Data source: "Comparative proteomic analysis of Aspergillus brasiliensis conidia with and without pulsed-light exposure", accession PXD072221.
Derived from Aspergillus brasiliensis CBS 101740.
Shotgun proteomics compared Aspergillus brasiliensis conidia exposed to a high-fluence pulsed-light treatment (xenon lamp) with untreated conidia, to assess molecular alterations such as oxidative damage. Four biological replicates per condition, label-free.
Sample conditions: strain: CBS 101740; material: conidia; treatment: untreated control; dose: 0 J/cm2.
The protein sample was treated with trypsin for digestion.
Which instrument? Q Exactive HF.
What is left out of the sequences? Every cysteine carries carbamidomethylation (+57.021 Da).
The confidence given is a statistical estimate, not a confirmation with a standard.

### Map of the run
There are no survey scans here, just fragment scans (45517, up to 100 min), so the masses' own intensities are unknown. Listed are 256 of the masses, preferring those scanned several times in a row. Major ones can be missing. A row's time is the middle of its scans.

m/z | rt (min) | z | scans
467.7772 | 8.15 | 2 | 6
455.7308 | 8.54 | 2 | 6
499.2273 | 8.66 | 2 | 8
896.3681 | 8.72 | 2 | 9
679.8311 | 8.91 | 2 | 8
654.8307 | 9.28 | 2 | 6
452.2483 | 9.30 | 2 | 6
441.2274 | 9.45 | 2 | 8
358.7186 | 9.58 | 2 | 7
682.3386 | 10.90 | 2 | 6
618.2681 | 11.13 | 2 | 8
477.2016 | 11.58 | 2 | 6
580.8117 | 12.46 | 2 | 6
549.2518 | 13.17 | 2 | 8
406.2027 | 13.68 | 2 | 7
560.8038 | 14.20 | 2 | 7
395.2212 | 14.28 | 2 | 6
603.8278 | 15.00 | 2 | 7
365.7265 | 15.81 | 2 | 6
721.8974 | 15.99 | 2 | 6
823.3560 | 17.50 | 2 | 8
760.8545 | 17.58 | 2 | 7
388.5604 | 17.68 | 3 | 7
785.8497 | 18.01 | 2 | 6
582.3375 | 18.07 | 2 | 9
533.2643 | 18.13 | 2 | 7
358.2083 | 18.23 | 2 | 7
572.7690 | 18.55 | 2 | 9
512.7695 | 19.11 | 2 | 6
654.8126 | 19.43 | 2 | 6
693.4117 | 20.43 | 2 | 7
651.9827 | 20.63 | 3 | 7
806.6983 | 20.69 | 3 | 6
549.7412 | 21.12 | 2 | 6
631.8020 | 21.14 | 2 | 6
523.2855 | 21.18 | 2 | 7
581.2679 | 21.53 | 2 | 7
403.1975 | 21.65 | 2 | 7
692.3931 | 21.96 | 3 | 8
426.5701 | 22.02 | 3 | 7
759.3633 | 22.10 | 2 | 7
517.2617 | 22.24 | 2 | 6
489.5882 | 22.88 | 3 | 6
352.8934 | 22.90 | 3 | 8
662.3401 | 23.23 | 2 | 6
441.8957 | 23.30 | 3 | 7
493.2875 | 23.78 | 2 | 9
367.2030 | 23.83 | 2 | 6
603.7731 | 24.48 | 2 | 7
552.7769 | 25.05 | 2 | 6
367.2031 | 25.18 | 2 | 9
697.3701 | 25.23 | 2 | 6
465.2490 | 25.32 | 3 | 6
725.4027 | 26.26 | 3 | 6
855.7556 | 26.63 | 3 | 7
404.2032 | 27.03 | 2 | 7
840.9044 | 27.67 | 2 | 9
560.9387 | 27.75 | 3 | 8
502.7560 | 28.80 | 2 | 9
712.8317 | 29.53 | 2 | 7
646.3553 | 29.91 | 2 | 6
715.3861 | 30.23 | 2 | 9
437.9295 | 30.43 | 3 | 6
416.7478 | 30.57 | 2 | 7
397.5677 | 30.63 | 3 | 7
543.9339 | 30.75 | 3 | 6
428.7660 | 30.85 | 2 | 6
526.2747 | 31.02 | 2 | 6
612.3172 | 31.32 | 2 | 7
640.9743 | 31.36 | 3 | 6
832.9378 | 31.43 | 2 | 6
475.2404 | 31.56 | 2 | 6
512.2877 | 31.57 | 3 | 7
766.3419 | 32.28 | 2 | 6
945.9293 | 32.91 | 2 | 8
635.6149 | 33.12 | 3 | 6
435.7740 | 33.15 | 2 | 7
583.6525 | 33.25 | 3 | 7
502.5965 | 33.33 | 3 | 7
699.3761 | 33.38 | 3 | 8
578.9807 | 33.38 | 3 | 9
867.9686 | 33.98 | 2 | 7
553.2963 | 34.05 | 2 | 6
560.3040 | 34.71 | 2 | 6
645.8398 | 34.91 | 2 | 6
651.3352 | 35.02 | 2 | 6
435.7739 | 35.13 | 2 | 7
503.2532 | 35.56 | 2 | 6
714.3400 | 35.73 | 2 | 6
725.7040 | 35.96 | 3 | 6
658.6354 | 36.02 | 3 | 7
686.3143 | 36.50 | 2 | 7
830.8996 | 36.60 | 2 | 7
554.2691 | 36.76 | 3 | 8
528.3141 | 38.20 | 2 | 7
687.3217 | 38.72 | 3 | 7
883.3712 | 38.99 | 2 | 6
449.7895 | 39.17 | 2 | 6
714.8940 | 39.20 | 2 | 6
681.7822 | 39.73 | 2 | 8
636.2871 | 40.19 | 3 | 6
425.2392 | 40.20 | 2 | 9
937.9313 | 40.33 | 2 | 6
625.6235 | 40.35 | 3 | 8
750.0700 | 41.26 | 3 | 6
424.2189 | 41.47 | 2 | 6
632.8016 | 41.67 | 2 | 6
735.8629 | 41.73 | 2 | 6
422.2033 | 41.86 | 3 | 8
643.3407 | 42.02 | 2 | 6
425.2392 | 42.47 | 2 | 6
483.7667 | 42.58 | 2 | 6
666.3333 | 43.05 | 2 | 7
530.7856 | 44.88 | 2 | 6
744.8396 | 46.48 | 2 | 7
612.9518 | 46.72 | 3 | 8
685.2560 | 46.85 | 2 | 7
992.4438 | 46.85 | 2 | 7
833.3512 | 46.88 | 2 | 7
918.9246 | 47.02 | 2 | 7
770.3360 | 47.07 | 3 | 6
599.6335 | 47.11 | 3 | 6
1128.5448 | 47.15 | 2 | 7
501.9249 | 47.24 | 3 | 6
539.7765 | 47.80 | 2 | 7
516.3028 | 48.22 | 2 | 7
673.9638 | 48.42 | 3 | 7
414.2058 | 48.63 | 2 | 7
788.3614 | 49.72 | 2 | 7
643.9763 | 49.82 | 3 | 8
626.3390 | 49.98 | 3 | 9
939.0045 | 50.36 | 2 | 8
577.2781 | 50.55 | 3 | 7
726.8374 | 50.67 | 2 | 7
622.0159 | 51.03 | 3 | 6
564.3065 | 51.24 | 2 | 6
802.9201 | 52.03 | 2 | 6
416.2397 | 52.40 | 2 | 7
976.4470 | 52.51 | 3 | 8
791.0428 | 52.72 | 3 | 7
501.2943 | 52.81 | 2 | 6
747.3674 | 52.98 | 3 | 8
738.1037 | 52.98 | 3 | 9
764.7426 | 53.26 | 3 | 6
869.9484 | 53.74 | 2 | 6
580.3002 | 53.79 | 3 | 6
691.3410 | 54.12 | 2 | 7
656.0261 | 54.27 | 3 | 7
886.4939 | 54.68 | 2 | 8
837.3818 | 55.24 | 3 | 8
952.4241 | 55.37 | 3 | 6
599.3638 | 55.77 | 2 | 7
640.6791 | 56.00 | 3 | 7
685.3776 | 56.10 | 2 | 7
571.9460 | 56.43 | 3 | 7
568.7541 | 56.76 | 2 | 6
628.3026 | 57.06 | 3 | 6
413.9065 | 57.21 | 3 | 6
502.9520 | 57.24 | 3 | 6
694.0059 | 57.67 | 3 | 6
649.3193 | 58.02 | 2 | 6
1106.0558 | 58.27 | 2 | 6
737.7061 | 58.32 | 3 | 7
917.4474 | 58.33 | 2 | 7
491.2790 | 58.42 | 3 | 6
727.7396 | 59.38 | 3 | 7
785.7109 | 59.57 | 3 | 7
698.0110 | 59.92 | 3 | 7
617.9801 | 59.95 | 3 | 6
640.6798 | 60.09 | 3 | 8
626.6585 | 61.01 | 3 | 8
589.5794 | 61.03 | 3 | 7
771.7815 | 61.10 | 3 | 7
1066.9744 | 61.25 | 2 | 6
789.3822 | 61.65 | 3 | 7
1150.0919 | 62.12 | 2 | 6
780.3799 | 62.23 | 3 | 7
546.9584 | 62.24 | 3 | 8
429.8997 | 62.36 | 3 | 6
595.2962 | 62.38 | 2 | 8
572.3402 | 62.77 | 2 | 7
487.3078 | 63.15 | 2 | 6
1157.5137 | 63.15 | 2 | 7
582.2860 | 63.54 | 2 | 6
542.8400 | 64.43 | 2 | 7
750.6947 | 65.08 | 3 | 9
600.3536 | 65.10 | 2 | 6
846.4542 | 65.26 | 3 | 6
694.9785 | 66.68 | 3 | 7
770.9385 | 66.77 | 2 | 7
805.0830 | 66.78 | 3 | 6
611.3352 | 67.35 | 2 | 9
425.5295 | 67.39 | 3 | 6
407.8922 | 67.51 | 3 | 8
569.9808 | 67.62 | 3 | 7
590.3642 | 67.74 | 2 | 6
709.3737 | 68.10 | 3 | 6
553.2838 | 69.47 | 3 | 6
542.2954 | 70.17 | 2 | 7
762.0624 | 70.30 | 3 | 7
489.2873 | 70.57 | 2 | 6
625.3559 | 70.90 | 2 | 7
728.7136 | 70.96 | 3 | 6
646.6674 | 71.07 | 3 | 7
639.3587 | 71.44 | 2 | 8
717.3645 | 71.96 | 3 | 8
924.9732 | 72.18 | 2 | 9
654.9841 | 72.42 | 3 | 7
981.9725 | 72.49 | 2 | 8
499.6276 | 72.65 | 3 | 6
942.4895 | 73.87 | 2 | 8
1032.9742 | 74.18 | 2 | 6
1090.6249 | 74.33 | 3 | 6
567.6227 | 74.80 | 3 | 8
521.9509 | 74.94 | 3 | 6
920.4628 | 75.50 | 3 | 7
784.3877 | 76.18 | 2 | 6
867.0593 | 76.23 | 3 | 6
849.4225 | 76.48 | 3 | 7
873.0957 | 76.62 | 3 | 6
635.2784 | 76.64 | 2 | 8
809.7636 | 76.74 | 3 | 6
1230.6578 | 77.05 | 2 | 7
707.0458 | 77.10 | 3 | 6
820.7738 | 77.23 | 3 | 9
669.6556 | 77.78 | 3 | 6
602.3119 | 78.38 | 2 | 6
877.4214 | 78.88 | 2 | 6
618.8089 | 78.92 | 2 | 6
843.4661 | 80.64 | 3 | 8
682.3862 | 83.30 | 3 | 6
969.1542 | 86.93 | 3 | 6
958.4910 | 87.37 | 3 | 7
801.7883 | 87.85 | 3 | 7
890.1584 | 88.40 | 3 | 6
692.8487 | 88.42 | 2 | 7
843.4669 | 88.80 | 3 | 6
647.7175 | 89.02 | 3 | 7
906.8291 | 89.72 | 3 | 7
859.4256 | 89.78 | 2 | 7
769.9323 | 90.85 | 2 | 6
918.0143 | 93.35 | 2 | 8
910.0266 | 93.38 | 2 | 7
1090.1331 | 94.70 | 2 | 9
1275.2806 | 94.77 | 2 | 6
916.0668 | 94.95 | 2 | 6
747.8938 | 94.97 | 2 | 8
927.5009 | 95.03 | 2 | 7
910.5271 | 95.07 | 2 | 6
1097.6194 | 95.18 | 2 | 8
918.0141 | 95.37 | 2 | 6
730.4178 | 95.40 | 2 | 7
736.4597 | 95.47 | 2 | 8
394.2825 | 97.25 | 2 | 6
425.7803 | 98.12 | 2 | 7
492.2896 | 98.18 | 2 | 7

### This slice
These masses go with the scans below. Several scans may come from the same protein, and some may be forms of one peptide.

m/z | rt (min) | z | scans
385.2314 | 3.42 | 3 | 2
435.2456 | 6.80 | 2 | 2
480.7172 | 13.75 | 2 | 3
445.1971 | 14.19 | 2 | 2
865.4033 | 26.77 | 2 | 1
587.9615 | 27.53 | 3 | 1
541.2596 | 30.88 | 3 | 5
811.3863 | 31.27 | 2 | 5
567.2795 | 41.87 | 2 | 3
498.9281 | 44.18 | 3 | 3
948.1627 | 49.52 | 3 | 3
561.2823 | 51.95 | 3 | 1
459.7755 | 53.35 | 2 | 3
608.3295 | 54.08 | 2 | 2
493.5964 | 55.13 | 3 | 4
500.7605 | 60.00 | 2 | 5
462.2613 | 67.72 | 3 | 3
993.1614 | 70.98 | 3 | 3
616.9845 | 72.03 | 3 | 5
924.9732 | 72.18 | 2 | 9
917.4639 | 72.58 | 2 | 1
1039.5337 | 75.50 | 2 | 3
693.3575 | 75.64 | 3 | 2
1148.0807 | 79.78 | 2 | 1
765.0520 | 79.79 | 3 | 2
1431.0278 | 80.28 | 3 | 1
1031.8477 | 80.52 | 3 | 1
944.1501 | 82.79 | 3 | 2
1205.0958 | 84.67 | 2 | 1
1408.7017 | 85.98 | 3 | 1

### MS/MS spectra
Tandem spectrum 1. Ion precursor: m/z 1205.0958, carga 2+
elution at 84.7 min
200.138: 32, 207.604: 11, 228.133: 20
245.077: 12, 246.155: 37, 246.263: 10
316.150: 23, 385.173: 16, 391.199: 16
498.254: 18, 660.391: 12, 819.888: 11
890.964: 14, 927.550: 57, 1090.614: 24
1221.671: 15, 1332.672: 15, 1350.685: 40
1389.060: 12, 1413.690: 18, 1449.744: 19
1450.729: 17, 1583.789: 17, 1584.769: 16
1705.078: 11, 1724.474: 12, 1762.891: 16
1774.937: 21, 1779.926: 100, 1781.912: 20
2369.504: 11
Peptide call: NLYDEPDLVEMYPGIIVEATK
P(correct): 0.90
Peak labels:
  200.138 a2
  228.133 b2
  245.077 internal DE
  391.199 b3
  660.391 y6
  927.550 y9
  1090.614 y10
  1221.671 y11
  1332.672 y12-H2O
  1350.685 y12
  1449.744 y13
  1774.937 y16

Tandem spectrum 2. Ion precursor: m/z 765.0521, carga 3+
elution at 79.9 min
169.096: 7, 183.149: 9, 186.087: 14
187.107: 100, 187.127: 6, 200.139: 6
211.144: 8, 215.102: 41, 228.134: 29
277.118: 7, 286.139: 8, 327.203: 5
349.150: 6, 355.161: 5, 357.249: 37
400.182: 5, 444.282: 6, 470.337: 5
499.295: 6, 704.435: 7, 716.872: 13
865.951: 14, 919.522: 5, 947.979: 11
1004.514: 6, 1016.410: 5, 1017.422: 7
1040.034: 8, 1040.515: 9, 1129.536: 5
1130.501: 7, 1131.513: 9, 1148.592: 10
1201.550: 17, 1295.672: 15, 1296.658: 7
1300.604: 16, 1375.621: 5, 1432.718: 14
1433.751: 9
Peptide call: DVANYAQVHFCANVFSLPLK
P(correct): 0.99
Peak labels:
  183.149 internal LP-CO
  186.087 internal AN
  187.107 a2
  200.139 internal QV-CO
  211.144 internal LP
  215.102 b2
  228.134 internal QV
  286.139 b3
  349.150 internal ANY
  357.249 y3
  400.182 b4
  470.337 y4
  704.435 y6
  716.872 y12²⁺
  865.951 y15²⁺
  1004.514 y17²⁺
  1040.034 y18²⁺
  1148.592 y10
  1295.672 y11
  1432.718 y12

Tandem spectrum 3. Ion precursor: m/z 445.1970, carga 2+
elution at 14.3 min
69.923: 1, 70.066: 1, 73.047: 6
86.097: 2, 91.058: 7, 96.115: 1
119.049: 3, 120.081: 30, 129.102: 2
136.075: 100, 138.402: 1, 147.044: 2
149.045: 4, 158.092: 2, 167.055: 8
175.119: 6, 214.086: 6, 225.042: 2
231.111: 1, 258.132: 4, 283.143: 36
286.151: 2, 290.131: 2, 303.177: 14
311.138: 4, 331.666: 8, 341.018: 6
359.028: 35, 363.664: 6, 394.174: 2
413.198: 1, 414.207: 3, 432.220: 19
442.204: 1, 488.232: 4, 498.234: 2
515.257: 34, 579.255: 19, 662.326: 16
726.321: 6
Peptide call: YFM[Oxidation]EGAR
P(correct): 0.99
Peak labels:
  120.081 immonium F
  136.075 immonium Y
  158.092 y1-NH3
  175.119 y1
  258.132 y5-CH4SO²⁺
  283.143 a2
  286.151 y3-NH3
  290.131 y5²⁺
  303.177 y3
  311.138 b2
  331.666 y6-CH4SO²⁺
  363.664 y6²⁺
  394.174 b3-CH4SO
  413.198 prec-CH4SO²⁺
  414.207 y4-H2O
  432.220 y4
  515.257 y5-CH4SO
  579.255 y5
  662.326 y6-CH4SO
  726.321 y6

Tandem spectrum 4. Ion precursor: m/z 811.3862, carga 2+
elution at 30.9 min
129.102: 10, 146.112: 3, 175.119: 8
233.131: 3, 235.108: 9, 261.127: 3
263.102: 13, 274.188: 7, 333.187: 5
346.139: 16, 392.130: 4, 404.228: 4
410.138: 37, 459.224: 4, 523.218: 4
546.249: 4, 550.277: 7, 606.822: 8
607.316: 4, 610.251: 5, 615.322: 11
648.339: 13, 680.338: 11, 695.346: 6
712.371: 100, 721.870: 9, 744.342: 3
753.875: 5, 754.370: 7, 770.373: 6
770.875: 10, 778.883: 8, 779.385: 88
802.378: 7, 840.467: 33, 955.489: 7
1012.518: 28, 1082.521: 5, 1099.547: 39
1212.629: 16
Peptide call: DFM[Oxidation]LSGDKPPNAASR
P(correct): 0.99
Peak labels:
  175.119 y1
  233.131 internal M[Oxidation]L-CO
  235.108 a2
  261.127 internal M[Oxidation]L
  263.102 b2
  333.187 y3
  346.139 b3-CH4SO
  392.130 b3-H2O
  404.228 y4
  410.138 b3
  459.224 b4-CH4SO
  523.218 b4
  550.277 y11²⁺
  606.822 y12²⁺
  610.251 b5
  615.322 y6
  648.339 y13-CH4SO²⁺
  680.338 y13²⁺
  695.346 y7-NH3
  712.371 y7
  721.870 y14-CH4SO²⁺
  753.875 y14²⁺
  754.370 y14²⁺ isotope
  779.385 prec-CH4SO²⁺
  802.378 prec-H2O²⁺
  840.467 y8
  955.489 y9
  1012.518 y10
  1082.521 y11-NH3
  1099.547 y11
  1212.629 y12

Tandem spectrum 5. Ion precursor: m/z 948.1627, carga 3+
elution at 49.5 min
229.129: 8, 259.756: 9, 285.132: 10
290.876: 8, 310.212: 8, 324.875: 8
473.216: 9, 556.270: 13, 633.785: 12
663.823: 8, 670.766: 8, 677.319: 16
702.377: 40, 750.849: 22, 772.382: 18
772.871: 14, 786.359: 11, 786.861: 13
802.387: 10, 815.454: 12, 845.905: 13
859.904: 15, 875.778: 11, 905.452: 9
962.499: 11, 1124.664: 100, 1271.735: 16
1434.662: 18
Peptide call: AFPNHFKGDSVYAHFPLVIPSENKK
P(correct): 0.60
Peak labels:
  285.132 internal HF
  310.212 internal PLV
  556.270 internal PSENK
  702.377 y6
  786.359 b14²⁺
  786.861 b14²⁺ isotope
  815.454 y7
  859.904 b15²⁺
  1124.664 y10
  1271.735 y11
  1434.662 b13

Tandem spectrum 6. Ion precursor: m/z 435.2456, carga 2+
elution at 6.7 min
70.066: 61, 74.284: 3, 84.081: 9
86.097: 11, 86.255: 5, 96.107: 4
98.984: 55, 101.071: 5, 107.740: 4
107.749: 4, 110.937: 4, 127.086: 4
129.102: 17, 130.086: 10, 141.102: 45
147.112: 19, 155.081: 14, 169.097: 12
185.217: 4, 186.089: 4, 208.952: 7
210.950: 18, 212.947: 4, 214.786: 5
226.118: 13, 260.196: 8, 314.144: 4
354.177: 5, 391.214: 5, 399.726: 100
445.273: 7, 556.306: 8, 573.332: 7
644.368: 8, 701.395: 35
Peptide call: APGAQGQLK
P(correct): 0.99
Peak labels:
  70.066 immonium P
  84.081 immonium K-NH3
  86.097 immonium L/I
  101.071 immonium Q
  127.086 internal PG-CO
  129.102 y1-H2O
  130.086 y1-NH3
  141.102 a2
  147.112 y1
  155.081 internal PG
  169.097 b2
  186.089 internal QG
  226.118 b3
  260.196 y2
  314.144 internal QGQ
  354.177 internal PGAQ
  391.214 y8-NH3²⁺
  399.726 y8²⁺
  445.273 y4
  556.306 y5-NH3
  573.332 y5
  644.368 y6
  701.395 y7

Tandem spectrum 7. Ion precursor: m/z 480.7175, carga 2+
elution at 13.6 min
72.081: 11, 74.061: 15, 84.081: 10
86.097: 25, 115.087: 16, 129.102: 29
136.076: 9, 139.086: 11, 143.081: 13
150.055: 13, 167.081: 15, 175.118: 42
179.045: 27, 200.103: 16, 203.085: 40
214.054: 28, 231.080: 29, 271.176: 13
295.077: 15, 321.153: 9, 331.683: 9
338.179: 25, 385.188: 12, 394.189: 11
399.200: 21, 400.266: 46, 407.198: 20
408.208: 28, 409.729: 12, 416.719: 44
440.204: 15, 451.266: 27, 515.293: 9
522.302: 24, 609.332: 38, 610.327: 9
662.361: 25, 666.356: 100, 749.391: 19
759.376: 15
Peptide call: M[Oxidation]M[Oxidation]GSALYR
P(correct): 0.99
Peak labels:
  86.097 immonium L/I
  136.076 immonium Y
  175.118 y1
  231.080 b2-CH4SO
  295.077 b2
  321.153 y2-NH3
  338.179 y2
  407.198 y7²⁺
  451.266 y3
  522.302 y4
  609.332 y5
  666.356 y6
  749.391 y7-CH4SO
Another precursor seems to contribute: AAGVFDPKR, charge 2, m/z 480.77; its peaks: b2 143.081, b3 200.103, y3 400.266, y4 515.293, y5 662.361

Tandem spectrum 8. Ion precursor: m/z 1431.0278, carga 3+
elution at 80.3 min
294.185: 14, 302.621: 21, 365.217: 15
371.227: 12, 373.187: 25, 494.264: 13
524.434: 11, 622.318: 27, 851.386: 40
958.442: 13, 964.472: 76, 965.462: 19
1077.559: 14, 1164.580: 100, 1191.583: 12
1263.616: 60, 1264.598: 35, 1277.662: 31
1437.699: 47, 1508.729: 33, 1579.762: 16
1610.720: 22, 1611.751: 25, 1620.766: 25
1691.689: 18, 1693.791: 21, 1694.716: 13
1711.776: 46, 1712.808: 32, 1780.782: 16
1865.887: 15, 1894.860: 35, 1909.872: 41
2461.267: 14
Peptide call: LSVAQDYSWGRPSYTPTPQFINSNAACISILNDQEAFK at M+2
P(correct): 0.55
Next best: LSVAQDYSWGRPSYTPTPQFINSN[Deamidated]AACISILNDQEAFK at M+1 0.25
The 1 Da shift has two readings: isotope or deamidation.
Peak labels (best match):
  294.185 y2
  365.217 y3
  371.227 b4
  373.187 internal PQF
  494.264 y4
  622.318 y5
  851.386 y7
  964.472 y8
  1077.559 y9
  1164.580 y10
  1263.616 b11
  1277.662 y11
  1437.699 y12
  1508.729 y13
  1579.762 y14
  1611.751 y29-NH3²⁺
  1693.791 y15
  1711.776 b15
  1894.860 y17
  1909.872 b17

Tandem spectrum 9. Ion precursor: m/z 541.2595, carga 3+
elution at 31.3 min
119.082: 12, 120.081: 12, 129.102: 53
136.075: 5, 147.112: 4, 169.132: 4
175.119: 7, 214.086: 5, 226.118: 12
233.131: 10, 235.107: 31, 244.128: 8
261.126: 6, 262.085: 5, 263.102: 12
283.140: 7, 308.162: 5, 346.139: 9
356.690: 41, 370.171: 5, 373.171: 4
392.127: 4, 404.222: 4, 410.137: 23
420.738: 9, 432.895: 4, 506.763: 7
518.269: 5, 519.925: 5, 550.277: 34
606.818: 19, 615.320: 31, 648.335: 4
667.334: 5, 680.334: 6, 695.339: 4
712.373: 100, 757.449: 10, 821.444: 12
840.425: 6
The same neutral mass as scan 4, in a different charge state and at about the same time. Recurring here: scan 4's b3, y1, y4, y6, y7, y11²⁺, y12²⁺ and y13²⁺.
Peptide call: DFM[Oxidation]LSGDKPPNAASR
P(correct): 0.99
Peak labels:
  120.081 immonium F
  175.119 y1
  233.131 internal M[Oxidation]L-CO
  235.107 a2
  244.128 internal DK
  261.126 internal M[Oxidation]L
  263.102 b2
  283.140 internal PNA
  308.162 y6²⁺
  346.139 b3-CH4SO
  356.690 y7²⁺
  373.171 internal LSGD
  392.127 b3-H2O
  404.222 y4
  410.137 b3
  420.738 y8²⁺
  506.763 y10²⁺
  518.269 y5
  519.925 prec-CH4SO³⁺
  550.277 y11²⁺
  606.818 y12²⁺
  615.320 y6
  648.335 y13-CH4SO²⁺
  680.334 y13²⁺
  695.339 y7-NH3
  712.373 y7

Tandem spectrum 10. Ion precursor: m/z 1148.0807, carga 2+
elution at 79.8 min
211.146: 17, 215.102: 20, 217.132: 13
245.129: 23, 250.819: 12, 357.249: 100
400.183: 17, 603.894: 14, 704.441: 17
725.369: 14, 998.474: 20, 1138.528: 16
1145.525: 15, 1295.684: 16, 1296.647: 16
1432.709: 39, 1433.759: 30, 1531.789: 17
Peptide call: DVANYAQVHFCANVFSLPLK at M+2
P(correct): 0.90
Peak labels:
  211.146 internal LP
  215.102 b2
  357.249 y3
  400.183 b4
  704.441 y6
  998.474 b9
  1145.525 b10
  1295.684 y11
  1531.789 y13

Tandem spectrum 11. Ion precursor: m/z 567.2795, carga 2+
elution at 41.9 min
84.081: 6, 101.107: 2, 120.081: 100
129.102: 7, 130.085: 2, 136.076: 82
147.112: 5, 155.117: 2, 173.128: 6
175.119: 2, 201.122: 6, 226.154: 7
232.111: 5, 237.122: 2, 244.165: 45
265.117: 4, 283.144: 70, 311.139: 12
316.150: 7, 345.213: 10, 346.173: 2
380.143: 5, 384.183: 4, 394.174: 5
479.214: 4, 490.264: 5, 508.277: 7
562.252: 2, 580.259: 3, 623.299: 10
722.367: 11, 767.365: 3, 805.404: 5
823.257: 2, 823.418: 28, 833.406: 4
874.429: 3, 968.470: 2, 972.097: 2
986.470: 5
Peptide call: FYTVDYTPK
P(correct): 0.99
Peak labels:
  84.081 immonium K-NH3
  101.107 immonium K
  120.081 immonium F
  129.102 y1-H2O
  130.085 y1-NH3
  136.076 immonium Y
  147.112 y1
  173.128 internal TV-CO
  201.122 internal TV
  226.154 y2-H2O
  237.122 internal YT-CO
  244.165 y2
  265.117 internal YT
  283.144 a2
  311.139 b2
  316.150 internal TVD
  345.213 y3
  380.143 internal DYT
  394.174 b3-H2O
  479.214 internal YTVD
  490.264 y4-H2O
  508.277 y4
  623.299 y5
  722.367 y6
  805.404 y7-H2O
  823.418 y7
  968.470 y8-H2O
  986.470 y8

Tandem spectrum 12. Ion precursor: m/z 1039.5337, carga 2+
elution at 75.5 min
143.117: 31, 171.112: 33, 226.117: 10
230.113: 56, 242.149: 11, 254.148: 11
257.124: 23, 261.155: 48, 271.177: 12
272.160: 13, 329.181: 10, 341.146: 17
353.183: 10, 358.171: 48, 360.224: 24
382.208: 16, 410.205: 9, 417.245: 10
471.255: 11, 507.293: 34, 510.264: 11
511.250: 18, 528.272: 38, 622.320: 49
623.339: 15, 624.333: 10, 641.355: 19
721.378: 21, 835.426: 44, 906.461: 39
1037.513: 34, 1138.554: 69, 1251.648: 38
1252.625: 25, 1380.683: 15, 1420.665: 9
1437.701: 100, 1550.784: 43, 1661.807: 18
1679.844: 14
Peptide call: AVTQQLGELTMANVDFVNK
P(correct): 0.99
Peak labels:
  143.117 a2
  171.112 b2
  230.113 internal TQ
  242.149 internal QL
  254.148 b3-H2O
  257.124 internal QQ
  261.155 y2
  272.160 b3
  329.181 internal VTQ
  358.171 internal TQQ
  360.224 y3
  382.208 b4-H2O
  471.255 internal TQQL
  507.293 y4
  510.264 b5-H2O
  511.250 b5-NH3
  528.272 b5
  622.320 y5
  624.333 b6-NH3
  641.355 b6
  721.378 y6
  835.426 y7
  906.461 y8
  1037.513 y9
  1138.554 y10
  1251.648 y11
  1380.683 y12
  1420.665 y13-NH3
  1437.701 y13
  1550.784 y14
  1661.807 y15-NH3

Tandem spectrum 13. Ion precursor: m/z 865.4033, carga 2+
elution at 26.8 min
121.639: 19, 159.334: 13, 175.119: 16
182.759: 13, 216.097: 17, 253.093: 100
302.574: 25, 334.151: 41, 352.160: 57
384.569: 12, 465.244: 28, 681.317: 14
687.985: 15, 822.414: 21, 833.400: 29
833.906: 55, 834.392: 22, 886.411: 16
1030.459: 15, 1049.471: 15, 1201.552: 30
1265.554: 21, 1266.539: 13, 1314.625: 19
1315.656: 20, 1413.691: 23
Peptide call: HDVLSEYGEHM[Oxidation]IQR
P(correct): 0.99
Peak labels:
  175.119 y1
  253.093 b2
  334.151 b3-H2O
  352.160 b3
  465.244 b4
  681.317 b6
  822.414 y7-CH4SO
  833.400 prec-CH4SO²⁺
  833.906 prec-CH4SO²⁺ isotope
  886.411 y7
  1030.459 b9
  1049.471 y8
  1201.552 y10-CH4SO
  1265.554 y10

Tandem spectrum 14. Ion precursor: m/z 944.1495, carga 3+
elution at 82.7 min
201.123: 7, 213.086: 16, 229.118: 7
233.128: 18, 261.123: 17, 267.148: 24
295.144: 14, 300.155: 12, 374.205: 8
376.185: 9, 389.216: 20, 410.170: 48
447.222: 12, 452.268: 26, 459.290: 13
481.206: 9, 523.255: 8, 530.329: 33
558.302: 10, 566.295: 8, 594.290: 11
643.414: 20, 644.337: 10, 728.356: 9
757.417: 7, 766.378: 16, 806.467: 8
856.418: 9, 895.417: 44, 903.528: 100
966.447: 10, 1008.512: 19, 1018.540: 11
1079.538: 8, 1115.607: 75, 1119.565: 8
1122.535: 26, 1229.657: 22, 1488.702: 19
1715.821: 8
Peptide call: FFDLAPYKTFEEINPDPYIAAQLK
P(correct): 0.99
Peak labels:
  201.123 internal DL-CO
  213.086 internal PD
  229.118 internal DL
  233.128 internal PY-CO
  261.123 internal PY
  267.148 a2
  295.144 b2
  300.155 internal DLA
  374.205 internal PYI
  376.185 internal FDL
  389.216 internal PYK
  410.170 b3
  447.222 internal FDLA
  452.268 y8²⁺
  459.290 y4
  523.255 b4
  530.329 y5
  558.302 y10²⁺
  566.295 a5
  594.290 b5
  643.414 y6
  644.337 internal PYIAAQ
  766.378 internal PYKTFE
  806.467 y7
  903.528 y8
  1115.607 y10
  1229.657 y11
  1488.702 b12
  1715.821 b14

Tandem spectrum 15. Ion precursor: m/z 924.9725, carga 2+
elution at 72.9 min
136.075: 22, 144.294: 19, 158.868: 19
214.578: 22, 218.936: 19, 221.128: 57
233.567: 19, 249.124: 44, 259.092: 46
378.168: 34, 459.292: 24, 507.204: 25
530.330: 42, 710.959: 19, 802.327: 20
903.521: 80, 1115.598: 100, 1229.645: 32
Compared with scan 14, the neutral mass is about 981.50 Da lighter. The peaks in common include scan 14's y4, y5, y8, y10 and y11. Moved by the same mass: scan 14's b12 to 507.204 (b4 here).
Peptide call: TFEEINPDPYIAAQLK
P(correct): 0.99
Peak labels:
  136.075 immonium Y
  221.128 a2
  249.124 b2
  259.092 internal EE
  378.168 b3
  459.292 y4
  507.204 b4
  530.330 y5
  903.521 y8
  1115.598 y10
  1229.645 y11

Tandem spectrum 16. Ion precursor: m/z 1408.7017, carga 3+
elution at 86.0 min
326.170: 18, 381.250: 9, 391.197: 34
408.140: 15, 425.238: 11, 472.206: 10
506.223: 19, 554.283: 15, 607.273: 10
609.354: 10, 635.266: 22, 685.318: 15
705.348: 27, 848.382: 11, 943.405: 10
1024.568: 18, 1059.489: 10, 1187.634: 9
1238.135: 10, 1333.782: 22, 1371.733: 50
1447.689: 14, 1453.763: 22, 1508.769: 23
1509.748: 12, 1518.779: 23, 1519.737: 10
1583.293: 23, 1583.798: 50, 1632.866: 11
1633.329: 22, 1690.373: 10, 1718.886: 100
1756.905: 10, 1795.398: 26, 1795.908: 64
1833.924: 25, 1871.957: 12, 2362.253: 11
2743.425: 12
Peptide call: NLYDEPDLVEMYPGIIVEATKDPIVPGSGLCTNFTISR
P(correct): 0.90
Peak labels:
  326.170 internal PDL
  381.250 internal PGII
  391.197 b3
  408.140 internal YDE
  425.238 internal PDLV
  506.223 b4
  554.283 internal PDLVE
  607.273 a5
  635.266 b5
  685.318 internal PDLVEM
  705.348 y13²⁺
  943.405 b8-NH3
  1059.489 b9
  1238.135 y23²⁺
  1371.733 y26²⁺
  1508.769 y14
  1509.748 y28-H2O²⁺
  1518.779 y28²⁺
  1519.737 b28-H2O²⁺
  1583.293 y29²⁺
  1583.798 y29²⁺ isotope
  1632.866 y30²⁺
  1718.886 y16
  1795.398 y33²⁺
  1795.908 y33²⁺ isotope
  1833.924 y17
  2362.253 y22

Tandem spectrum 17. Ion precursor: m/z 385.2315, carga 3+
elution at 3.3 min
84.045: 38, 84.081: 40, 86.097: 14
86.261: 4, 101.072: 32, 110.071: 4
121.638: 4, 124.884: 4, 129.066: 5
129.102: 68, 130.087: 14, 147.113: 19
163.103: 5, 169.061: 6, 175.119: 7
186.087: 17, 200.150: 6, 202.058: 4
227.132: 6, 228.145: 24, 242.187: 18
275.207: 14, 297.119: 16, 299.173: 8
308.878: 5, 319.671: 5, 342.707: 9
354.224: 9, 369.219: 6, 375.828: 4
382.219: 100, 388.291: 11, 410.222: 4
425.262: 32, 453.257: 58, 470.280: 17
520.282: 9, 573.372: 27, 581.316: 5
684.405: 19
Peptide call: RAPGAQGQLKK
P(correct): 0.99
Peak labels:
  84.045 immonium Q-NH3
  84.081 immonium K-NH3
  86.097 immonium L/I
  101.072 immonium Q
  129.066 internal GA
  129.102 y1-H2O
  130.087 y1-NH3
  147.113 y1
  163.103 b3²⁺
  186.087 internal QG
  200.150 a2
  227.132 b5²⁺
  228.145 b2
  242.187 internal LK
  275.207 y2
  299.173 internal GQL
  319.671 b7²⁺
  342.707 y6-NH3²⁺
  354.224 a4
  382.219 b4
  388.291 y3
  425.262 a5
  453.257 b5
  573.372 y5
  581.316 b6
  684.405 y6-NH3

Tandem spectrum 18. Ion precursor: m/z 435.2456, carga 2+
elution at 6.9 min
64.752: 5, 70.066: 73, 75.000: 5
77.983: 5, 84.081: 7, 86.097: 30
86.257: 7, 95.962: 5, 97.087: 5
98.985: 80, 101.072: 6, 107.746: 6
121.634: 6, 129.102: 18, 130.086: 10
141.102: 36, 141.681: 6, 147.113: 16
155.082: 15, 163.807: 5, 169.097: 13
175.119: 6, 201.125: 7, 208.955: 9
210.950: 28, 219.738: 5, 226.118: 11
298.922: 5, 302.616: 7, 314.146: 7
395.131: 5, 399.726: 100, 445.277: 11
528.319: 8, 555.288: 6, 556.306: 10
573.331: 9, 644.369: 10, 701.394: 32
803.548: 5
Same precursor as scan 6 and at about the same time. Shared peaks include that scan's b2, b3, y1, y4, y5, y6, y7 and y8²⁺.
Peptide call: APGAQGQLK
P(correct): 0.99
Peak labels:
  70.066 immonium P
  84.081 immonium K-NH3
  86.097 immonium L/I
  101.072 immonium Q
  129.102 y1-H2O
  130.086 y1-NH3
  141.102 a2
  147.113 y1
  155.082 internal PG
  169.097 b2
  226.118 b3
  314.146 internal QGQ
  399.726 y8²⁺
  445.277 y4
  556.306 y5-NH3
  573.331 y5
  644.369 y6
  701.394 y7

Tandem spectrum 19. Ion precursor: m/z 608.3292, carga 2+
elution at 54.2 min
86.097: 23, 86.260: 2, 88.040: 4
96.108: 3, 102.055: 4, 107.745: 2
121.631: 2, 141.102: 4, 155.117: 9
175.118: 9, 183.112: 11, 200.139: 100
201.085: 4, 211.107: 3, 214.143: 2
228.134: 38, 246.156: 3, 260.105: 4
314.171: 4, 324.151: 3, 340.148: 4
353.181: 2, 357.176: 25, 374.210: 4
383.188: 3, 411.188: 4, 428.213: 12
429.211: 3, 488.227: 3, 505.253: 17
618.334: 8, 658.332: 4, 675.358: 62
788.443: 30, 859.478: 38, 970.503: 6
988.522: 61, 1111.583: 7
Peptide call: NIEALGIMQAR
P(correct): 0.99
Peak labels:
  86.097 immonium L/I
  102.055 immonium E
  175.118 y1
  200.139 a2
  201.085 internal EA
  211.107 b2-NH3
  228.134 b2
  246.156 y2
  260.105 internal MQ
  314.171 internal IEA
  340.148 b3-NH3
  357.176 b3
  374.210 y3
  411.188 b4-NH3
  428.213 b4
  488.227 y4-NH3
  505.253 y4
  618.334 y5
  658.332 y6-NH3
  675.358 y6
  788.443 y7
  859.478 y8
  970.503 b9
  988.522 y9

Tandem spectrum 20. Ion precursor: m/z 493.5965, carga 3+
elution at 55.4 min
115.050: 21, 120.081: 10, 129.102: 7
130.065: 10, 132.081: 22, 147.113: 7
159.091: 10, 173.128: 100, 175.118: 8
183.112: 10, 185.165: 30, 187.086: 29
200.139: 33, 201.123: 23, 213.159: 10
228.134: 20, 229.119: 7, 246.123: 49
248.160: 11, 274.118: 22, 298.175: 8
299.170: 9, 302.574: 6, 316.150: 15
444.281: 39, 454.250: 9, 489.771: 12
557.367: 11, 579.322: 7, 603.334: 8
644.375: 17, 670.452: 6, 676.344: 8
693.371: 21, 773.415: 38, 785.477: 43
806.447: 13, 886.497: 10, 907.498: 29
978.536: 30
Peptide call: SWNLATLNEFRK
P(correct): 0.99
Peak labels:
  120.081 immonium F
  129.102 y1-H2O
  147.113 y1
  159.091 immonium W
  246.123 a2
  274.118 b2
  299.170 internal NLA
  454.250 y7²⁺
  489.771 y8²⁺
  579.322 y4
  603.334 y10²⁺
  676.344 y5-NH3
  693.371 y5
  806.447 y6
  907.498 y7
  978.536 y8

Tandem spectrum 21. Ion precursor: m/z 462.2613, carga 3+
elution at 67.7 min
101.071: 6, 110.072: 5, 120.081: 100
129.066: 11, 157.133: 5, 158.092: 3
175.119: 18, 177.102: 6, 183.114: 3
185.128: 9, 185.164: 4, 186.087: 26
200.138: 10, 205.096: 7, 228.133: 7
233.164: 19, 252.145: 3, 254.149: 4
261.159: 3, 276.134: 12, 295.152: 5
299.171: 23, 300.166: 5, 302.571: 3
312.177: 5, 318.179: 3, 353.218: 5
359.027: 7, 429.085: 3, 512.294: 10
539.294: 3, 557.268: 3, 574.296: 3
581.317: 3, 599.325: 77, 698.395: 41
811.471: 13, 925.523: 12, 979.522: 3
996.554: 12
Peptide call: AGFIANLVSSLHR
P(correct): 0.99
Peak labels:
  101.071 a2
  110.072 immonium H
  120.081 immonium F
  129.066 b2
  157.133 internal IA-CO
  158.092 y1-NH3
  175.119 y1
  177.102 internal GF-CO
  185.128 internal IA
  186.087 internal AN
  200.138 internal NL-CO
  205.096 internal GF
  228.133 internal NL
  233.164 internal FI-CO
  261.159 internal FI
  276.134 b3
  295.152 y2-NH3
  299.171 internal IAN
  300.166 y5²⁺
  312.177 y2
  318.179 internal GFI
  512.294 y4
  557.268 b6-NH3
  574.296 b6
  581.317 y5-H2O
  599.325 y5
  698.395 y6
  811.471 y7
  925.523 y8
  979.522 y9-NH3
  996.554 y9

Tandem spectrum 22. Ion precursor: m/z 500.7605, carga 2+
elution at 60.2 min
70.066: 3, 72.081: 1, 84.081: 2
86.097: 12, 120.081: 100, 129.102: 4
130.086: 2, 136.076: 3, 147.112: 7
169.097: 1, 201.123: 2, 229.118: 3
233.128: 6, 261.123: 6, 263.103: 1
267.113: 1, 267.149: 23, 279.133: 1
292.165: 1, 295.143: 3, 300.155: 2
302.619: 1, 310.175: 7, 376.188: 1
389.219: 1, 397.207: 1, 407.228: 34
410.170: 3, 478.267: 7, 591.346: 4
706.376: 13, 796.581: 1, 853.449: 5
Peptide call: FFDLAPYK
P(correct): 0.99
Peak labels:
  70.066 immonium P
  84.081 immonium K-NH3
  86.097 immonium L/I
  120.081 immonium F
  129.102 y1-H2O
  130.086 y1-NH3
  136.076 immonium Y
  147.112 y1
  169.097 internal AP
  201.123 internal DL-CO
  229.118 internal DL
  233.128 internal PY-CO
  261.123 internal PY
  263.103 internal FD
  267.149 a2
  292.165 y2-H2O
  295.143 b2
  300.155 internal DLA
  310.175 y2
  376.188 internal FDL
  389.219 y3-H2O
  397.207 internal DLAP
  407.228 y3
  410.170 b3
  478.267 y4
  591.346 y5
  706.376 y6
  853.449 y7

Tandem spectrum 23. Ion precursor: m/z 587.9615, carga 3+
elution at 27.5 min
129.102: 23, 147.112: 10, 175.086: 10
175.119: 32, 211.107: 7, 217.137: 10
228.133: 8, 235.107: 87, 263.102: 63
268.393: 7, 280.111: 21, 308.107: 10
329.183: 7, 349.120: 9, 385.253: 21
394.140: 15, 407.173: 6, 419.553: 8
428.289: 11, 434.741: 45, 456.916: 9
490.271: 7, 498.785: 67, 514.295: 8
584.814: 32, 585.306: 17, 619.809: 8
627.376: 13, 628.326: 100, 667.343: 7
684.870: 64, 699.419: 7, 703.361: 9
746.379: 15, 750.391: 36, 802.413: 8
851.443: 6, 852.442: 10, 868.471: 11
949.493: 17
Relative to scan 4, the neutral mass is about 140.10 Da heavier. The peaks in common include that scan's b2 and y1. Shifted by that mass, divided by the ion's charge: that scan's y13²⁺ to 750.391 (y14²⁺ here).
Peptide call: DFMLSGDKPPNAASRR
P(correct): 0.90
Peak labels:
  175.119 y1
  235.107 a2
  263.102 b2
  394.140 b3
  434.741 y8²⁺
  456.916 y13³⁺
  490.271 y9-NH3²⁺
  498.785 y9²⁺
  584.814 y11²⁺
  619.809 y12-NH3²⁺
  628.326 y12²⁺
  684.870 y13²⁺
  750.391 y14²⁺
  851.443 y8-NH3
  868.471 y8

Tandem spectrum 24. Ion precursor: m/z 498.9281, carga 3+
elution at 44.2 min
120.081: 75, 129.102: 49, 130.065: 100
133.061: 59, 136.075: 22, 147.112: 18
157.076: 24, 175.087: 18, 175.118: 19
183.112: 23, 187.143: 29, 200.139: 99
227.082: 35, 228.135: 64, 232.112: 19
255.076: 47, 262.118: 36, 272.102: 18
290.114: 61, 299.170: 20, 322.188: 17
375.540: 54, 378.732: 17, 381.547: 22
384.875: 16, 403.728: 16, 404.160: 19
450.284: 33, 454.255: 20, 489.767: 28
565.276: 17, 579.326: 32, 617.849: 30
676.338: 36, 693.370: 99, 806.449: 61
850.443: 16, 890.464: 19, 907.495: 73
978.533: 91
Relative to scan 20, the neutral mass is about 15.99 Da heavier. Shared peaks include that scan's y1, y4, y5, y6, y7, y7²⁺, y8 and y8²⁺. Moved by the same mass: scan 20's b2 to 290.114.
Peptide call: SW[Oxidation]NLATLNEFRK
P(correct): 0.75
Peak labels:
  120.081 immonium F
  129.102 y1-H2O
  147.112 y1
  200.139 internal NL-CO
  228.135 internal NL
  262.118 a2
  272.102 b2-H2O
  290.114 b2
  299.170 internal NLA
  403.728 y6²⁺
  404.160 b3
  450.284 y3
  454.255 y7²⁺
  489.767 y8²⁺
  579.326 y4
  676.338 y5-NH3
  693.370 y5
  806.449 y6
  890.464 y7-NH3
  907.495 y7
  978.533 y8

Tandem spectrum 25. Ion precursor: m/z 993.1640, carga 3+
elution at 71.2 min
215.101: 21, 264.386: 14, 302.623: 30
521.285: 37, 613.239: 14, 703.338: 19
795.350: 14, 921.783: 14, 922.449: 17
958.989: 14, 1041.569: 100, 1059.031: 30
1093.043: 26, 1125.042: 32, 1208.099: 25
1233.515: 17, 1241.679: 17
Compared with scan 2, this peptide measures about 684.34 Da heavier. The peaks in common include scan 2's b2. Shifted by that mass, divided by the ion's charge: that scan's y3 to 1041.569 (y9 here), y12²⁺ to 1059.031 (y18²⁺ here), y15²⁺ to 1208.099 (y21²⁺ here).
Peptide call: DVANYAQVHFCANVFSLPLKTESNPR
P(correct): 0.90
Peak labels:
  215.101 b2
  521.285 y9²⁺
  703.338 y6
  795.350 b14²⁺
  921.783 y24³⁺
  1041.569 y9
  1059.031 y18²⁺
  1208.099 y21²⁺
  1241.679 y11

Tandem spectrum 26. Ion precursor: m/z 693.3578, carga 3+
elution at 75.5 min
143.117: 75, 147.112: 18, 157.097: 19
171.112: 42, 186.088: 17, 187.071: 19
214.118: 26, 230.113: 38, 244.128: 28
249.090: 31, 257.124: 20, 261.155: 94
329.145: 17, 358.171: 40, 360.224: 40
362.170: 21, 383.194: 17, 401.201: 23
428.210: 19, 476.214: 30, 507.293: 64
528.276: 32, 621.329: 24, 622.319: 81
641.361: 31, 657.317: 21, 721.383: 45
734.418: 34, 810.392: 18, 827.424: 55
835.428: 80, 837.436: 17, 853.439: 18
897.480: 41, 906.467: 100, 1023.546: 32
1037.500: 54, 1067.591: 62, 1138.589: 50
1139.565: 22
Same neutral mass as scan 12, at another charge and at about the same time. Shared peaks include scan 12's y2, y3, y4, y5, y6, y7, y8 and y9.
Peptide call: AVTQQLGELTMANVDFVNK
P(correct): 0.99
Peak labels:
  143.117 a2
  147.112 y1
  171.112 b2
  186.088 internal AN
  187.071 internal GE
  214.118 internal NV
  230.113 internal TQ
  244.128 y2-NH3
  257.124 internal QQ
  261.155 y2
  329.145 internal NVD
  358.171 internal TQQ
  360.224 y3
  362.170 internal VDF
  383.194 b4-NH3
  401.201 internal GELT
  428.210 internal QLGE
  476.214 internal NVDF
  507.293 y4
  528.276 b5
  622.319 y5
  641.361 b6
  721.383 y6
  810.392 b8-NH3
  827.424 b8
  835.428 y7
  906.467 y8
  1023.546 b10-H2O
  1037.500 y9

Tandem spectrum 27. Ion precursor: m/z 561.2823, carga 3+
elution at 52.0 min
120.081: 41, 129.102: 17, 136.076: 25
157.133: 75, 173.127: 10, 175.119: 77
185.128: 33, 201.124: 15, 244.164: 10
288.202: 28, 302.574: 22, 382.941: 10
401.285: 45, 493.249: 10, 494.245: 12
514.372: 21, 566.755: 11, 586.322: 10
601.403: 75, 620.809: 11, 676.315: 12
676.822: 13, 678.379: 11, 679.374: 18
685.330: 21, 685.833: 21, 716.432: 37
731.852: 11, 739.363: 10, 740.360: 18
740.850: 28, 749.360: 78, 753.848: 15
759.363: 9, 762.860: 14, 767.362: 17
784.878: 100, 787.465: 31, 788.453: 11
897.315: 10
Peptide call: LAQENTSEADSLLLR with a sodium ion in place of a proton (+21.982 Da); the site is not settled
P(correct): 0.90
Peak labels:
  157.133 a2
  173.127 internal SL-CO
  175.119 y1
  185.128 b2
  201.124 internal SL
  288.202 y2
  401.285 y3
  514.372 y4
  601.403 y5
  620.809 y11²⁺
  676.822 y12-NH3²⁺
  685.330 y12²⁺
  685.833 y12²⁺ isotope
  716.432 y6
  740.360 y13-H2O²⁺
  740.850 y13-NH3²⁺
  749.360 y13²⁺
  784.878 y14²⁺
  787.465 y7

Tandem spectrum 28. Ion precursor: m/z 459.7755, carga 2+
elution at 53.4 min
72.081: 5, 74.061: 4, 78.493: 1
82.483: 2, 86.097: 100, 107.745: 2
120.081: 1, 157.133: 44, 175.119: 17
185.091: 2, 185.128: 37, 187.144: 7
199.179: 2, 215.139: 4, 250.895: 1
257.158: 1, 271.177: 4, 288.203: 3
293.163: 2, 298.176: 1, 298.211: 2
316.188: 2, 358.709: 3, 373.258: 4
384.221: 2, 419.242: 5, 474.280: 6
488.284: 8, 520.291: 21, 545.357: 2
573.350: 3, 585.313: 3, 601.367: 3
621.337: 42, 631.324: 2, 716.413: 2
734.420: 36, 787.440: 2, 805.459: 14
Peptide call: LALTTMLR
P(correct): 0.99
Peak labels:
  74.061 immonium T
  86.097 immonium L/I
  157.133 a2
  175.119 y1
  185.128 b2
  187.144 internal LT-CO
  215.139 internal LT
  271.177 y2-NH3
  288.203 y2
  298.176 internal LTT-H2O
  298.211 b3
  316.188 internal LTT
  358.709 y6-H2O²⁺
  419.242 y3
  520.291 y4
  621.337 y5
  716.413 y6-H2O
  734.420 y6
  787.440 y7-H2O
  805.459 y7

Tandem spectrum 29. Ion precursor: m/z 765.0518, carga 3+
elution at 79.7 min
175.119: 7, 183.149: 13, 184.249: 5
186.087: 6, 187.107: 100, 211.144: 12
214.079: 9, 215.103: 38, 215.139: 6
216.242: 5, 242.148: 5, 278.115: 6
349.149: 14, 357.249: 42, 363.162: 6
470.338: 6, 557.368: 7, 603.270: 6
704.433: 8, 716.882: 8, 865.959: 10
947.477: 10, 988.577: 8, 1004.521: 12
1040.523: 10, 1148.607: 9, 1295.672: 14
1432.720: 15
The same precursor as scan 2 and at about the same time. Recurring here: that scan's y4, y6, y10, y11, y12, y12²⁺, y15²⁺ and y17²⁺.
Peptide call: DVANYAQVHFCANVFSLPLK
P(correct): 0.99
Peak labels:
  183.149 internal LP-CO
  186.087 internal AN
  187.107 a2
  211.144 internal LP
  215.103 b2
  278.115 internal NY
  349.149 internal ANY
  357.249 y3
  470.338 y4
  557.368 y5
  704.433 y6
  716.882 y12²⁺
  865.959 y15²⁺
  947.477 y16²⁺
  988.577 y9
  1004.521 y17²⁺
  1148.607 y10
  1295.672 y11
  1432.720 y12

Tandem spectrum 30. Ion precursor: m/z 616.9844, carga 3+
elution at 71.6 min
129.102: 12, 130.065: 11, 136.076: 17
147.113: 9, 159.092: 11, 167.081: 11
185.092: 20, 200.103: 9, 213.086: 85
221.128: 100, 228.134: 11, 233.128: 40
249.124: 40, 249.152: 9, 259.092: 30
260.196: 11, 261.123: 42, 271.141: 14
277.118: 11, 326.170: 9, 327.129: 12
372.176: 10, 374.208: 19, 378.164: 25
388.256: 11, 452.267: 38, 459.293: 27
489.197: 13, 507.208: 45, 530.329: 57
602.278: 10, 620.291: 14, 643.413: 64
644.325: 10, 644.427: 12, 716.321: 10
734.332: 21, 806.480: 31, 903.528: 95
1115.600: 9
Same neutral mass as scan 15, in a different charge state. Shared peaks include that scan's b2, b3, b4, y4, y5, y8 and y10.
Peptide call: TFEEINPDPYIAAQLK
P(correct): 0.99
Peak labels:
  129.102 y1-H2O
  136.076 immonium Y
  147.113 y1
  185.092 internal PD-CO
  200.103 internal AQ
  213.086 internal PD
  221.128 a2
  228.134 internal IN
  233.128 internal PY-CO
  249.124 b2
  259.092 internal EE
  260.196 y2
  261.123 internal PY
  271.141 internal AAQ
  277.118 internal FE
  327.129 internal NPD
  372.176 internal EEI
  374.208 internal PYI
  378.164 b3
  388.256 y3
  452.267 y8²⁺
  459.293 y4
  489.197 b4-H2O
  507.208 b4
  530.329 y5
  602.278 b5-H2O
  620.291 b5
  643.413 y6
  716.321 b6-H2O
  734.332 b6
  806.480 y7
  903.528 y8
  1115.600 y10

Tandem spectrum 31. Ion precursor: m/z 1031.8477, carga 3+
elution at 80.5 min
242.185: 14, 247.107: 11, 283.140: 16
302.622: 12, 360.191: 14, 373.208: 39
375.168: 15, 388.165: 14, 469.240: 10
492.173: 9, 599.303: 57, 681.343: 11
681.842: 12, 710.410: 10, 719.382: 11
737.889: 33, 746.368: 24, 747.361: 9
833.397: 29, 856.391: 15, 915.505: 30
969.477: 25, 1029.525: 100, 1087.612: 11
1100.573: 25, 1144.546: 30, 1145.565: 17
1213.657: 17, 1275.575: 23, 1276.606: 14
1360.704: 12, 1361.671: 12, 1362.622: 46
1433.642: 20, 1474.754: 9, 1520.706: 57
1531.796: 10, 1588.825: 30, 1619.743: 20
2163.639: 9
Peptide call: YTLKPGQSVLCNLVSASMDPVSFPEPEK
P(correct): 0.90
Peak labels:
  242.185 internal LK
  247.107 b2-H2O
  283.140 internal PGQ
  360.191 b3-H2O
  373.208 y3
  388.165 internal LCN
  469.240 internal PGQSV
  599.303 y5
  681.343 b12²⁺
  681.842 b12²⁺ isotope
  737.889 b13²⁺
  746.368 y6
  833.397 y7
  1029.525 y9
  1087.612 b10
  1144.546 y10
  1275.575 y11
  1361.671 b12
  1362.622 y12
  1433.642 y13
  1474.754 b13
  1520.706 y14
  1619.743 y15
Another precursor seems to contribute: MTAAVGGNFIANPVWSTLGR, charge 2, m/z 1031.53; its peaks: b4 375.168, y6 719.382, y8 915.505, y10 1100.573, y11 1213.657, y14 1531.796, y15 1588.825

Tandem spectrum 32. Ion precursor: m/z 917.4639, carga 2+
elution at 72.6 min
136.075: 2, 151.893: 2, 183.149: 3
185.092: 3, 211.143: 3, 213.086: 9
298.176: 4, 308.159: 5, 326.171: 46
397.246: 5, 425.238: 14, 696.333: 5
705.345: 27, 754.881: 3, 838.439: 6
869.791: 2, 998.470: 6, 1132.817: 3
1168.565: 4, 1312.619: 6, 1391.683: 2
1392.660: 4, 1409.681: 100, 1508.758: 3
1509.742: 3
Peptide call: DPIVPGSGLCTNFTISR
P(correct): 0.90
Peak labels:
  183.149 internal PI-CO
  185.092 a2
  211.143 internal PI
  213.086 b2
  298.176 a3
  308.159 b3-H2O
  326.171 b3
  397.246 a4
  425.238 b4
  696.333 y13-H2O²⁺
  705.345 y13²⁺
  754.881 y14²⁺
  838.439 y7
  998.470 y8
  1168.565 y10
  1312.619 y12
  1392.660 y13-NH3
  1409.681 y13
  1508.758 y14

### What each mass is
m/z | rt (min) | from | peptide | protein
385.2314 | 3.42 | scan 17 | RAPGAQGQLKK | linoleate 8R-lipoxygenase (A0A1L9UH05)
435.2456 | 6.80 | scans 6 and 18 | APGAQGQLK | linoleate 8R-lipoxygenase (A0A1L9UH05)
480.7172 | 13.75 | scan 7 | M[Oxidation]M[Oxidation]GSALYR | linoleate 8R-lipoxygenase (A0A1L9UH05)
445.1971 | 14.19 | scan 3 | YFM[Oxidation]EGAR | linoleate 8R-lipoxygenase (A0A1L9UH05)
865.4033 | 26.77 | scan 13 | HDVLSEYGEHM[Oxidation]IQR | linoleate 8R-lipoxygenase (A0A1L9UH05)
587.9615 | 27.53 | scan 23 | DFMLSGDKPPNAASRR | linoleate 8R-lipoxygenase (A0A1L9UH05)
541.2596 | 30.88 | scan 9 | DFM[Oxidation]LSGDKPPNAASR | linoleate 8R-lipoxygenase (A0A1L9UH05)
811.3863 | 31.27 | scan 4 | DFM[Oxidation]LSGDKPPNAASR | linoleate 8R-lipoxygenase (A0A1L9UH05)
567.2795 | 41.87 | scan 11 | FYTVDYTPK | linoleate 8R-lipoxygenase (A0A1L9UH05)
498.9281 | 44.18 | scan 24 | SW[Oxidation]NLATLNEFRK (uncertain) | linoleate 8R-lipoxygenase (A0A1L9UH05), if the peptide is right
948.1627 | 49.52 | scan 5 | AFPNHFKGDSVYAHFPLVIPSENKK (uncertain) | linoleate 8R-lipoxygenase (A0A1L9UH05), if the peptide is right
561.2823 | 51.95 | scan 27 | LAQENTSEADSLLLR + a sodium ion in place of a proton (+21.982 Da) (site open) | linoleate 8R-lipoxygenase (A0A1L9UH05)
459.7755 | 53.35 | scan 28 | LALTTMLR | linoleate 8R-lipoxygenase (A0A1L9UH05)
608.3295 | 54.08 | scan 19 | NIEALGIMQAR | linoleate 8R-lipoxygenase (A0A1L9UH05)
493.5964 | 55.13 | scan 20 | SWNLATLNEFRK | linoleate 8R-lipoxygenase (A0A1L9UH05)
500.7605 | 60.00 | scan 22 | FFDLAPYK | linoleate 8R-lipoxygenase (A0A1L9UH05)
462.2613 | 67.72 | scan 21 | AGFIANLVSSLHR | linoleate 8R-lipoxygenase (A0A1L9UH05)
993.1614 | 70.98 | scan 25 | DVANYAQVHFCANVFSLPLKTESNPR | linoleate 8R-lipoxygenase (A0A1L9UH05)
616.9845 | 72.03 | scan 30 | TFEEINPDPYIAAQLK | linoleate 8R-lipoxygenase (A0A1L9UH05)
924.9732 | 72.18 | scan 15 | TFEEINPDPYIAAQLK | linoleate 8R-lipoxygenase (A0A1L9UH05)
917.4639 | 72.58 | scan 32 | DPIVPGSGLCTNFTISR | linoleate 8R-lipoxygenase (A0A1L9UH05)
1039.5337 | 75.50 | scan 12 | AVTQQLGELTMANVDFVNK | linoleate 8R-lipoxygenase (A0A1L9UH05)
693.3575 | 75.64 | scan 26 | AVTQQLGELTMANVDFVNK | linoleate 8R-lipoxygenase (A0A1L9UH05)
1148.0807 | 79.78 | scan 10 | DVANYAQVHFCANVFSLPLK at M+2 | linoleate 8R-lipoxygenase (A0A1L9UH05)
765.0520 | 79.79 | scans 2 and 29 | DVANYAQVHFCANVFSLPLK | linoleate 8R-lipoxygenase (A0A1L9UH05)
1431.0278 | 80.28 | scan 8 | LSVAQDYSWGRPSYTPTPQFINSNAACISILNDQEAFK at M+2 (uncertain) | linoleate 8R-lipoxygenase (A0A1L9UH05), if the peptide is right
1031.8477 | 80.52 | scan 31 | YTLKPGQSVLCNLVSASMDPVSFPEPEK | linoleate 8R-lipoxygenase (A0A1L9UH05)
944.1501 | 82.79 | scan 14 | FFDLAPYKTFEEINPDPYIAAQLK | linoleate 8R-lipoxygenase (A0A1L9UH05)
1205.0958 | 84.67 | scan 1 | NLYDEPDLVEMYPGIIVEATK | linoleate 8R-lipoxygenase (A0A1L9UH05)
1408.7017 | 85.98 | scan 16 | NLYDEPDLVEMYPGIIVEATKDPIVPGSGLCTNFTISR | linoleate 8R-lipoxygenase (A0A1L9UH05)

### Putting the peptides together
- Scans 1, 2, 3, 4, 6, 7, 9, 10, 11, 12, 13, 14, 15, 16, 17, 18, 19, 20, 21, 22, 23, 25, 26, 27, 28, 29, 30, 31 and 32: 23 peptides of linoleate 8R-lipoxygenase (ASPBRDRAFT_127895, A0A1L9UH05). These scans cover residues 472-556, 571-579, 695-718, 755-780, 817-862, 915-936, 960-987, 1015-1022 and 1032-1042 of its 1081 residues. Scans 5, 8 and 24 may belong here too.